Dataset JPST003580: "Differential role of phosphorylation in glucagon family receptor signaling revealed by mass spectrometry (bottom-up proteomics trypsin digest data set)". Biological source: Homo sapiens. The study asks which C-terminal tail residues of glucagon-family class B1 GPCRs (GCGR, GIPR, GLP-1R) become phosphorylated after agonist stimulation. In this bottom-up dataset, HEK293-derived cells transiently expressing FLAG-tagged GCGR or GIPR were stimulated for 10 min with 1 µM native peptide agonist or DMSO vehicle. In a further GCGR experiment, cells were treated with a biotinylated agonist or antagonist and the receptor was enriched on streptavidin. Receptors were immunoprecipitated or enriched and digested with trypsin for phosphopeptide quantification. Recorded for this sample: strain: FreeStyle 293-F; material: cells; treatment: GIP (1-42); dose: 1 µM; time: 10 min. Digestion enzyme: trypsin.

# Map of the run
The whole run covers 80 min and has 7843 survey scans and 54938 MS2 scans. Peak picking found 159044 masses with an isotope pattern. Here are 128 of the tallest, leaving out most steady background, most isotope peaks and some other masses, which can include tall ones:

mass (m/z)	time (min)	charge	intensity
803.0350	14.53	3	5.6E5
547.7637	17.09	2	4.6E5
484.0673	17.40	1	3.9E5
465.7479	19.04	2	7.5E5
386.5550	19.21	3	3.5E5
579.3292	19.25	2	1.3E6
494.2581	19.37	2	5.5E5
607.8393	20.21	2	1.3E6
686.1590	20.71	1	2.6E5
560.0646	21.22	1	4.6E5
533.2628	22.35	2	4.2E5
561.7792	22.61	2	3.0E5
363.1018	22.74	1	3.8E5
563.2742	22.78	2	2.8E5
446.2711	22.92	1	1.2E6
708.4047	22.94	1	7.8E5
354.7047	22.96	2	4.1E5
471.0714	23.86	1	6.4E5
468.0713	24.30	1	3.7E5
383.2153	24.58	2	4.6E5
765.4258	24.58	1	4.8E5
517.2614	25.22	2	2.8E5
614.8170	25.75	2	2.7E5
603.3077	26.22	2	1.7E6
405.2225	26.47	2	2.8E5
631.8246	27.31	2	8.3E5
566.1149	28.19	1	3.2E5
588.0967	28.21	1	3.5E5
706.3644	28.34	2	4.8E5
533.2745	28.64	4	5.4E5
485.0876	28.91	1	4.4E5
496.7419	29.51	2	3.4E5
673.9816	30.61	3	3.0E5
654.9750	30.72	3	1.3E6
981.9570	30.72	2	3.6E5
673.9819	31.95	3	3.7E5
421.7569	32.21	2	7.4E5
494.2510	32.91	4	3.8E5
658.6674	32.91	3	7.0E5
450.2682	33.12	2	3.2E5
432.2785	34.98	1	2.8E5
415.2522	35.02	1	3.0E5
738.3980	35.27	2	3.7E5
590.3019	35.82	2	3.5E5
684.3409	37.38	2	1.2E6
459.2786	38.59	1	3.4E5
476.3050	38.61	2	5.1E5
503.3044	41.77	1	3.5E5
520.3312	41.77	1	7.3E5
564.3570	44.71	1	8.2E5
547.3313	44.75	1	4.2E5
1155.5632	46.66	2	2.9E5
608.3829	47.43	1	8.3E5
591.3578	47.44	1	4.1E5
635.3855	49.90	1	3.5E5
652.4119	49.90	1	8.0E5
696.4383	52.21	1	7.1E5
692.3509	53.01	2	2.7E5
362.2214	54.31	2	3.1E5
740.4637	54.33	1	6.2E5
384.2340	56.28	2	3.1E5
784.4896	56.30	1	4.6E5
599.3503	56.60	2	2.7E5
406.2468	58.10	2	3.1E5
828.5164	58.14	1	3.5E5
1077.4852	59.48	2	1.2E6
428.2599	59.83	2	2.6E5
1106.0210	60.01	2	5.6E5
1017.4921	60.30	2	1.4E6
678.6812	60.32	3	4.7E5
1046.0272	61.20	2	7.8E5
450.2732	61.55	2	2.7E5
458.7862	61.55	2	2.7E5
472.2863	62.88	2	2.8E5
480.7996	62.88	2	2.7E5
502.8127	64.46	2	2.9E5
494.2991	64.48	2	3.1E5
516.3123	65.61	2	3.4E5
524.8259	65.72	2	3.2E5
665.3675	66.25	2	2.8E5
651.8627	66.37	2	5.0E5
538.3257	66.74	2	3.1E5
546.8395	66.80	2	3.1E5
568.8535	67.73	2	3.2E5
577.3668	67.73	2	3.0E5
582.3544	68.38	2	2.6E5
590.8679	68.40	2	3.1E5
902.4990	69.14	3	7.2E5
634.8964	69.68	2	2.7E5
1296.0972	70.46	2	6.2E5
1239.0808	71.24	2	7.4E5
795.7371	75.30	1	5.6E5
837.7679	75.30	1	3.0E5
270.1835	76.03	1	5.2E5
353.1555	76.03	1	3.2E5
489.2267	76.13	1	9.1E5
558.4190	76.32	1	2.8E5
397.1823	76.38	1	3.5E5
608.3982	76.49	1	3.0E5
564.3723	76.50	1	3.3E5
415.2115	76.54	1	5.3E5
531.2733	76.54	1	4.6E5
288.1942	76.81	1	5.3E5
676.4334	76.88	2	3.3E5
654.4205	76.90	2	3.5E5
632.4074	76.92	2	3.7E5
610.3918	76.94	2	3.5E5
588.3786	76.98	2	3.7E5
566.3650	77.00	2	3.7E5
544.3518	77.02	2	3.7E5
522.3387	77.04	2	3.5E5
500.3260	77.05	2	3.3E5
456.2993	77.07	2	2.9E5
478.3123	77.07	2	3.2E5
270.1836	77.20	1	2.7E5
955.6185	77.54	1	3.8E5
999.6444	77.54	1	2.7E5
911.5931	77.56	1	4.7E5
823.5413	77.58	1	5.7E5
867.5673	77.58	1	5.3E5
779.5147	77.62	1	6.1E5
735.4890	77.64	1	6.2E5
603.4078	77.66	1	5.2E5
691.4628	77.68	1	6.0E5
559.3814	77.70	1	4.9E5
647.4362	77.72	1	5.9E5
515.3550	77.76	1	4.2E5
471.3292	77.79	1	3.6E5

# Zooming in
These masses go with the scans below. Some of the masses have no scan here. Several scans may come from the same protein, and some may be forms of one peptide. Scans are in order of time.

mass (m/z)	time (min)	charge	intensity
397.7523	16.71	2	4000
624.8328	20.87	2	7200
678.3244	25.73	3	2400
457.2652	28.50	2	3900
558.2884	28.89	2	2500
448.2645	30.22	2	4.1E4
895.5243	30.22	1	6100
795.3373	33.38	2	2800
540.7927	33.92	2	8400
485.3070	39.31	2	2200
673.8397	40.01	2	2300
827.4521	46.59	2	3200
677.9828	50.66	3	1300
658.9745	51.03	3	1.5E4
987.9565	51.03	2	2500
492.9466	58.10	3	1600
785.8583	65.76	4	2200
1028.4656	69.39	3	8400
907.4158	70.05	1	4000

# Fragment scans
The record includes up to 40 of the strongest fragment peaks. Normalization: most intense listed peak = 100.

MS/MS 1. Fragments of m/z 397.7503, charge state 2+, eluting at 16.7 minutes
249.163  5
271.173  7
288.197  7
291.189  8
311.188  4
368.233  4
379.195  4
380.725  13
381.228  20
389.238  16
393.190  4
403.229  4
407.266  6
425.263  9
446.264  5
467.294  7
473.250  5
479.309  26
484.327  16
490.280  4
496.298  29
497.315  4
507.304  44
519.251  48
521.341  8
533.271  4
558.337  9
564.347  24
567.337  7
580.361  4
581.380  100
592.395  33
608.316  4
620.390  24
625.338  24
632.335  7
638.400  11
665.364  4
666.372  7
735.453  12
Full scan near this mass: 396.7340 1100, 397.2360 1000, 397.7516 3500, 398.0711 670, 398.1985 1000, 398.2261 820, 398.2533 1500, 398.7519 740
Peak identities: 581.380: y5, 592.395: a6, 620.390: b6, 564.347: y5-17, 484.327: y4, 389.238: p-17(2+), 291.189: y5(2+), 467.294: y4-17, 407.266: internal PIPV, 311.188: b3
Assignment: GRPIPVR (prob. 0.70)

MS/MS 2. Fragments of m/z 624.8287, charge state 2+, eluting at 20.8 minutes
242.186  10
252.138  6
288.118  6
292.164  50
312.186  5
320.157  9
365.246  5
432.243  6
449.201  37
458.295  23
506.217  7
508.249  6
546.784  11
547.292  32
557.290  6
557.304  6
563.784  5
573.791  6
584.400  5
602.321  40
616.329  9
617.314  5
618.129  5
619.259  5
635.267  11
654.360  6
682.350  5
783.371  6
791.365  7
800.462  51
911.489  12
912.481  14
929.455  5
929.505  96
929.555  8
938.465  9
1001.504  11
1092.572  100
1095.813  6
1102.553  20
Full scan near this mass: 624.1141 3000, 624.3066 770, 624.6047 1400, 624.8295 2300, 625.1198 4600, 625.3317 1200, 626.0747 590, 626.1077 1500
Peak identities: 1092.572: y9, 929.505: y8, 800.462: y7, 292.164: a2, 449.201: b3, 458.295: y4, 1102.553: b9, 912.481: y8-17, 911.489: y8-18, 635.267: b5, 546.784: y9(2+), 1001.504: b8, 320.157: b2, 791.365: b6, 506.217: b4
Assignment: (cam)-VYEGERPLTK (prob. 0.85)

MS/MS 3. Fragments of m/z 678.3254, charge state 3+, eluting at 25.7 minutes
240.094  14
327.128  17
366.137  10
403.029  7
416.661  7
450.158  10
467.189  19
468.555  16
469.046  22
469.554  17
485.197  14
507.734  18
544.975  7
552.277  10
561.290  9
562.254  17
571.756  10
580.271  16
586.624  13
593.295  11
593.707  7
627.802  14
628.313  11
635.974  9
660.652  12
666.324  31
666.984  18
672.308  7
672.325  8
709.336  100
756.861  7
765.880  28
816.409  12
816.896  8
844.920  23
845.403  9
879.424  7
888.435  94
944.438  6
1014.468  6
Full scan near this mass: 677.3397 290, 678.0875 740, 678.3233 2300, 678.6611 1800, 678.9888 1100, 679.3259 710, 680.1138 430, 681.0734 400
Peak identities: 709.336: y11(2+), 888.435: y15(2+), 765.880: y12(2+), 844.920: y14(2+), 562.254: y9-18(2+), 327.128: b3-18, 240.094: b2-18, 485.197: b5-18, 627.802: y10(2+), 816.409: y13(2+), 561.290: y4, 672.325: p-18(3+), 756.861: y12-18(2+), 672.308: b12(2+), 879.424: b15(2+)
Assignment: EQSGTIYLQHADEEREK (prob. 0.99)

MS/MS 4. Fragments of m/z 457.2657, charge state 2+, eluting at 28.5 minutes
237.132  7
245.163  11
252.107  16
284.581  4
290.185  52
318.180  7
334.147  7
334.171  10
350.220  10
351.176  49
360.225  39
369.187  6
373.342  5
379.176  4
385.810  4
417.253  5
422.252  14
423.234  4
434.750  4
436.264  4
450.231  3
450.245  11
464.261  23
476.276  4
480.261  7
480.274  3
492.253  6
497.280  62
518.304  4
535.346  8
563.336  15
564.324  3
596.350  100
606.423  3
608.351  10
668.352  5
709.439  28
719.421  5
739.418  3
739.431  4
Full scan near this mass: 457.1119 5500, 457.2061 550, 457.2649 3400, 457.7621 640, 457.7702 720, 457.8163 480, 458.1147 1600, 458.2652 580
Peak identities: 596.350: y5, 497.280: y4, 290.185: a2, 351.176: internal VHN, 360.225: y3, 709.439: y6, 464.261: internal LVHN, 252.107: internal HN, 450.245: internal VHNV, 350.220: internal LVH, 318.180: b2, 480.261: y4-17, 417.253: b3, 668.352: b5
Assignment: (cam)-FLVHNVK (prob. 0.85)

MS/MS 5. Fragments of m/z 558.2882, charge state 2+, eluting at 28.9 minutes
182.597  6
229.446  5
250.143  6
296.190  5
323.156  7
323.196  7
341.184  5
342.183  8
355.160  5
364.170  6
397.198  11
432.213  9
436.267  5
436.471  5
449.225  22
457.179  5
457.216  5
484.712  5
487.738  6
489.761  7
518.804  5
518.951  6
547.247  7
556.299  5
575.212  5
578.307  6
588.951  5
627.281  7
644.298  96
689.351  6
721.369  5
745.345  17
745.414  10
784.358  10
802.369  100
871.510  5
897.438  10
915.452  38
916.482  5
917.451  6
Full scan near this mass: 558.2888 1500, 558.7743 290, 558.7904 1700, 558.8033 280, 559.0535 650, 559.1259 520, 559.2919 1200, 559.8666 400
Peak identities: 644.298: y5, 745.345: y6, 432.213: y3, 627.281: y5-17, 364.170: y6-18(2+), 355.160: internal PEQ
Assignment: SGLLTDPEQR (prob. 0.75) or SLGLTDPEQR (prob. 0.05)

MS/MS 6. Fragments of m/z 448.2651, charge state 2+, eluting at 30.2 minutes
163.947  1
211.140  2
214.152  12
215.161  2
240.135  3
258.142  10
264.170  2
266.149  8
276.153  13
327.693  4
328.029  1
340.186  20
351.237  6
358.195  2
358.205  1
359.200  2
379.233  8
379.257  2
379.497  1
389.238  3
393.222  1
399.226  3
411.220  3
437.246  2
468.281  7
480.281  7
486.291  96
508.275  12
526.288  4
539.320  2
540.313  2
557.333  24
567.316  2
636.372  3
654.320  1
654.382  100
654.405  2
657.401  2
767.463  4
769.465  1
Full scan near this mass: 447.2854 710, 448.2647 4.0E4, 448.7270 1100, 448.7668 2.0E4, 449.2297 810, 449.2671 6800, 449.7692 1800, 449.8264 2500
Peak identities: 654.382: y7, 486.291: y5, 557.333: y6, 214.152: a3, 266.149: internal PAP, 468.281: y5-18, 389.238: y4, 636.372: y7-18, 240.135: internal APA, 539.320: y6-18
Assignment: GIAPAPALSV (prob. 0.85)

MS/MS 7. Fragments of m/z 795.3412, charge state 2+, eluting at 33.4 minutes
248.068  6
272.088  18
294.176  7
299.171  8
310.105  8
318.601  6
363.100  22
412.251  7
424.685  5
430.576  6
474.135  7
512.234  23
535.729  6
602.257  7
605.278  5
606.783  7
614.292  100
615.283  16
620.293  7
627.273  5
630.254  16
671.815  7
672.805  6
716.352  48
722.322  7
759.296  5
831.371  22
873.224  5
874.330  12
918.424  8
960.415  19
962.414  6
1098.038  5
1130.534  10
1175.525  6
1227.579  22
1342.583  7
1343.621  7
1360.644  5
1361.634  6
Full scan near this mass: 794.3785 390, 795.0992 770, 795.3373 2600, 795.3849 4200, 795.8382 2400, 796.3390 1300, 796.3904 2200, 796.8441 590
Peak identities: 614.292: y11(2+), 716.352: y6, 512.234: internal PGLED, 363.100: b3, 831.371: y7, 1227.579: y11, 960.415: y8, 630.254: b6, 874.330: b8, 1130.534: y10, 671.815: y12(2+), 602.257: a6, 1342.583: y12, 248.068: b2, 759.296: b7, 605.278: y11-18(2+)
Assignment: SC(cam)DPGLEDPC(cam)GLNR (prob. 0.90)

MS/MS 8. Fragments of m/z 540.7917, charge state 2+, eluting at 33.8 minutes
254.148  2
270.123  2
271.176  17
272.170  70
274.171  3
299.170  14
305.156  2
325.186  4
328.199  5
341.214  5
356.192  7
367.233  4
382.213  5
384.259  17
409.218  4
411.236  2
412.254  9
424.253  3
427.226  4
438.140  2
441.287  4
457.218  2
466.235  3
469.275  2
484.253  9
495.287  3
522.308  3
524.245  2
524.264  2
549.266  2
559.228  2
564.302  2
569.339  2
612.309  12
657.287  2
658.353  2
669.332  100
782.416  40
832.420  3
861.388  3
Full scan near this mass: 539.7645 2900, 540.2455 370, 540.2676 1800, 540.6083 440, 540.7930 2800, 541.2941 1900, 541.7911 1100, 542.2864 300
Peak identities: 669.332: y7, 272.170: y2, 782.416: y8, 271.176: a4, 384.259: a5, 299.170: b4, 612.309: y6, 484.253: y4, 412.254: b5, 522.308: b7-18, 466.235: y4-18, 524.245: y5-17, 469.275: b6
Assignment: AGGLLGAGPDPR (prob. 0.90)

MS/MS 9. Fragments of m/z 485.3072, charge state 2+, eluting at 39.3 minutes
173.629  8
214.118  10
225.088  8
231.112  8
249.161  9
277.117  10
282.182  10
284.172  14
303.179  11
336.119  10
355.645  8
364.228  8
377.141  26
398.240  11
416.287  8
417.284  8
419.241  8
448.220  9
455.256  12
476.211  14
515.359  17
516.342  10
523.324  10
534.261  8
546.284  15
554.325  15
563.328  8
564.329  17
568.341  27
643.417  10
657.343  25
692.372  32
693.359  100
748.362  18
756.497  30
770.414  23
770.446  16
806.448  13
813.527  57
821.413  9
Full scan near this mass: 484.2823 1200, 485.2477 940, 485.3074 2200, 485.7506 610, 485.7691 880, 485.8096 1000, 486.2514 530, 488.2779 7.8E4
Peak identities: 813.527: y8, 756.497: y7, 515.359: y5, 554.325: b5, 455.256: b4, 398.240: internal GLQV, 214.118: b2, 643.417: y6, 416.287: y4
Assignment: (cam)-VGLQVVAVK (prob. 0.85)

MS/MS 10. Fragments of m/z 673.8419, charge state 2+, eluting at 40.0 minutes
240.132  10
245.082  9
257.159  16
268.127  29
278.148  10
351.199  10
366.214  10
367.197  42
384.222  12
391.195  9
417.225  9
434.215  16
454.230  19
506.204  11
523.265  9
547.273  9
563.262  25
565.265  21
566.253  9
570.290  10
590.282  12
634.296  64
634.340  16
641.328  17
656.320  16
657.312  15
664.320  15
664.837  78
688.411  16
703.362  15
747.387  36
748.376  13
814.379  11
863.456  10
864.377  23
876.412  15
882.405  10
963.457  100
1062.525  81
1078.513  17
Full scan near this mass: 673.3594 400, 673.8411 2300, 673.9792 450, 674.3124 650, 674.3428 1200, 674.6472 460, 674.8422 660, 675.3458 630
Peak identities: 963.457: y8, 1062.525: y9, 664.837: p-18(2+), 634.296: y5, 367.197: b3-17, 747.387: y6, 268.127: b2-17, 563.262: y4, 454.230: b4-17, 434.215: y3, 257.159: a2, 876.412: y7, 384.222: b3, 366.214: b3-18
Assignment: (cam)-QVVSELAEC(cam)VR (prob. 0.30)

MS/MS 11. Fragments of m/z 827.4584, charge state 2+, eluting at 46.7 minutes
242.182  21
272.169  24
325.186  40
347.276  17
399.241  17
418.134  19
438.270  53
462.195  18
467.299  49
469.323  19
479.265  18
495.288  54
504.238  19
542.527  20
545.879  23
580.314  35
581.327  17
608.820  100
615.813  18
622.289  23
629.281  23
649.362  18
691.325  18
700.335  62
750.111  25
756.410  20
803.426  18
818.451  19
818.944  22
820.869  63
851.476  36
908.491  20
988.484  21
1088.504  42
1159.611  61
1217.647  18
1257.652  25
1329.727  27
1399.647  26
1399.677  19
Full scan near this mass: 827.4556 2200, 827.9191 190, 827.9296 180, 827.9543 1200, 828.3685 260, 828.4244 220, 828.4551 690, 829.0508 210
Peak identities: 608.820: y13(2+), 1159.611: y12, 495.288: b6, 438.270: b5, 325.186: b4, 851.476: y8, 580.314: y12(2+), 1329.727: y14, 272.169: y2, 818.944: p-17(2+), 908.491: y9, 818.451: p-18(2+), 803.426: b10, 649.362: b8
Assignment: PGGLLGPGPGPGPTLNPR (prob. 0.90)

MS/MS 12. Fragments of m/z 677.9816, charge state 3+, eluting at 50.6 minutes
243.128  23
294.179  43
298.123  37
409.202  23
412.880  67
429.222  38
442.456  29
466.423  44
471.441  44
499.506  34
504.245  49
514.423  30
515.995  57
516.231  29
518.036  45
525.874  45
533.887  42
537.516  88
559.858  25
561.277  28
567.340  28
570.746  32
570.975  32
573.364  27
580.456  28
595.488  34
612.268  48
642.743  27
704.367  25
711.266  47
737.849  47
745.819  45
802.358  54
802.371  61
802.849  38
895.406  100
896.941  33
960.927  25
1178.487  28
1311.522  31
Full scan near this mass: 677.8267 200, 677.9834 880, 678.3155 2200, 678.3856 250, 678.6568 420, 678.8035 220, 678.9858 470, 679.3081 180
Peak identities: 895.406: y14(2+), 802.371: y13(2+), 745.819: y12(2+), 294.179: y2, 429.222: b3, 409.202: y3
Assignment: IEWLESH(cam)QDADIEDFK (prob. 0.20) or IEWLESHQDADIE(cam)DFK (prob. 0.05) or IEWLE(cam)SHQDADIEDFK (prob. 0.05)

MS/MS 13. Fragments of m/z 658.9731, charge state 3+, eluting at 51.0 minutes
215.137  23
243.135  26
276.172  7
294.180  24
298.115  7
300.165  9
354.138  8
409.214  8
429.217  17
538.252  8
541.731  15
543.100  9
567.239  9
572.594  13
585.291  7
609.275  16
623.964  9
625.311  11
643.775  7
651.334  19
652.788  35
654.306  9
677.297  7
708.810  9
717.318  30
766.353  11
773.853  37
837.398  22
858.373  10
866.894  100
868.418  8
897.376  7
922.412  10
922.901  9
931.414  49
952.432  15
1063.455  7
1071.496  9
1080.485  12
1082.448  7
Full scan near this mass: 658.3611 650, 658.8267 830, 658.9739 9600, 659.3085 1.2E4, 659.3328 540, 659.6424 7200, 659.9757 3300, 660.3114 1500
Peak identities: 866.894: y14(2+), 931.414: y15(2+), 773.853: y13(2+), 652.788: y11(2+), 717.318: y12(2+), 243.135: b2, 294.180: y2, 215.137: a2, 837.398: y7, 651.334: y5, 429.217: b3, 609.275: y10(2+), 952.432: y8, 1080.485: y9, 766.353: y6, 858.373: y14-17(2+), 922.412: y15-18(2+), 708.810: y12-17(2+), 922.901: y15-17(2+), 409.214: y3, 538.252: y4, 354.138: internal ESH, 276.172: y2-18, 1063.455: y9-17, 643.775: y11-18(2+)
Assignment: IEWLESHQDADIEDFK (prob. 0.99)

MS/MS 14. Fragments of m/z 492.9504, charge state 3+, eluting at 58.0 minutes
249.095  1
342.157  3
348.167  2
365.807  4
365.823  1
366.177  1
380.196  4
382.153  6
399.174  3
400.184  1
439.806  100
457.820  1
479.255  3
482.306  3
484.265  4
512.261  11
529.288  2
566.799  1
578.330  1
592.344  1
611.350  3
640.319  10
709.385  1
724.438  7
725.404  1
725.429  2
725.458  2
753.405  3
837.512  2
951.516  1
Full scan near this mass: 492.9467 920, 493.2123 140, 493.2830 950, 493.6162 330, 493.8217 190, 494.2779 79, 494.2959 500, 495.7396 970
Peak identities: 512.261: b4, 640.319: b5, 724.438: y6, 484.265: a4, 399.174: b3, 482.306: y4, 342.157: b2, 753.405: b6, 611.350: y5, 837.512: y7, 348.167: internal EHV-18, 725.404: a6, 366.177: internal EHV, 566.799: b9(2+)
Assignment: (cam)-HFGLQILEHVVK (prob. 0.60) or H(cam)FGLQILEHVVK (prob. 0.10)

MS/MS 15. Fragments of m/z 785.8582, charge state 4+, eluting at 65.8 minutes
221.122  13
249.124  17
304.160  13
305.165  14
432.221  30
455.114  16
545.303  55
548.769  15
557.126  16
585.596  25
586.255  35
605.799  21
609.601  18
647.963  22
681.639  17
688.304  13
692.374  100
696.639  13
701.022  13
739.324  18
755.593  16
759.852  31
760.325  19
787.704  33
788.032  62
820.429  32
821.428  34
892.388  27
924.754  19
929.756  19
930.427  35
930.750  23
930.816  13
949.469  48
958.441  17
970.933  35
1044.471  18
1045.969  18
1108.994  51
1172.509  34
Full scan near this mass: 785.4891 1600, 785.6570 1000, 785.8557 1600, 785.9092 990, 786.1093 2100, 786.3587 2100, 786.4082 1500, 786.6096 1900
Peak identities: 692.374: y5, 545.303: y4, 949.469: y7, 821.428: y6 isotope, 820.429: y6, 432.221: y3, 605.799: y9(2+), 249.124: b2, 548.769: y8(2+), 304.160: y2
Assignment: FTLDC(cam)TH(cam)PVEDGIMDAANFEQFLQER (prob. 0.10) or (cam)-FTLDC(cam)THPVEDGIMDAANFEQFLQER (prob. 0.10) or FTLDC(cam)THPVEDGIM(cam)DAANFEQFLQER (prob. 0.10)

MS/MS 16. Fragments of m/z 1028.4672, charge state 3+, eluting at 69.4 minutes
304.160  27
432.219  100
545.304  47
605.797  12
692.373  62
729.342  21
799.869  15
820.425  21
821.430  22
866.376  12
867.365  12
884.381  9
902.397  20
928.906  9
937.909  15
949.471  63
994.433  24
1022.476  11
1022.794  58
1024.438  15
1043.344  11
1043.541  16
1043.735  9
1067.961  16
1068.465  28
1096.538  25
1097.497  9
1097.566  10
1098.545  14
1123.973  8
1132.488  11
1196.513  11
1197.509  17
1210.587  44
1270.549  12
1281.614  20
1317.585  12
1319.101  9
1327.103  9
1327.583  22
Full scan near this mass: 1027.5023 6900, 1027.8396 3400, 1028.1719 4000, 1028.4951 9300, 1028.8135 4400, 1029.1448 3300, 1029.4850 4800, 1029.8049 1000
Peak identities: 432.219: y3, 949.471: y7, 692.373: y5, 1022.794: p-17(3+), 545.304: y4, 1210.587: y9, 1068.465: b19(2+) isotope, 304.160: y2, 1096.538: y8, 994.433: b18(2+), 820.425: y6, 1281.614: y10, 1067.961: b19(2+), 799.869: y13(2+), 866.376: b15(2+), 1317.585: b23-18(2+), 605.797: y9(2+), 1132.488: b20(2+), 1196.513: b21(2+), 1022.476: p-18(3+), 1123.973: b20-17(2+)
Assignment: FTLDC(cam)THPVEDGIMDAANFEQFLQER (prob. 0.90)

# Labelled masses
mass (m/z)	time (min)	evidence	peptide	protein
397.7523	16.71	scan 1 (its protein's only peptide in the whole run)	GRPIPVR (uncertain)	KDM5A (or a close relative), if the peptide is right (rests on one peptide)
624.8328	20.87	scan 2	(cam)-VYEGERPLTK	HSPA5
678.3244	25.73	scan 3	EQSGTIYLQHADEEREK	NUP62
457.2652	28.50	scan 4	(cam)-FLVHNVK	RPL32
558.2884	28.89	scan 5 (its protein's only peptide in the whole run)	SGLLTDPEQR (uncertain)	GK5, if the peptide is right (rests on one peptide)
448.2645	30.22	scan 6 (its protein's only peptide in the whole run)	GIAPAPALSV	KIF13B (rests on one peptide)
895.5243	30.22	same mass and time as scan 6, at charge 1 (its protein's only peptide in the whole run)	GIAPAPALSV	KIF13B (rests on one peptide)
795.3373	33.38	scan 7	SC(cam)DPGLEDPC(cam)GLNR	XPO5
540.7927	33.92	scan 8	AGGLLGAGPDPR	DERPC
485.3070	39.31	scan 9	(cam)-VGLQVVAVK	HSPD1
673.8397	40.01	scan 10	(cam)-QVVSELAEC(cam)VR (only a guess)	GEMIN4, if the peptide is right
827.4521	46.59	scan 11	PGGLLGPGPGPGPTLNPR	DERPC
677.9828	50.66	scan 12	IEWLESH(cam)QDADIEDFK (only a guess)	HSPA5, if the peptide is right
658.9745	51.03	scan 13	IEWLESHQDADIEDFK	HSPA5
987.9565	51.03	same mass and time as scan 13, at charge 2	IEWLESHQDADIEDFK	HSPA5
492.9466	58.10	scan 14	(cam)-HFGLQILEHVVK (uncertain)	XPO5, if the peptide is right
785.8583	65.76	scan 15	FTLDC(cam)TH(cam)PVEDGIMDAANFEQFLQER (only a guess)	RPL22, if the peptide is right
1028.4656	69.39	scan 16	FTLDC(cam)THPVEDGIMDAANFEQFLQER	RPL22
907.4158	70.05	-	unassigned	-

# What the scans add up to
- Scans 2 and 13: 2 peptides of Endoplasmic reticulum chaperone BiP (HSPA5, P11021). These scans cover residues 465-474 and 602-617 of its 654 residues. Scan 12 may belong here too.
- Scans 8 and 11: 2 peptides of Decreased expression in renal and prostate cancer protein (DERPC, P0CG12). These scans cover residues 115-132 and 161-172 of its 524 residues.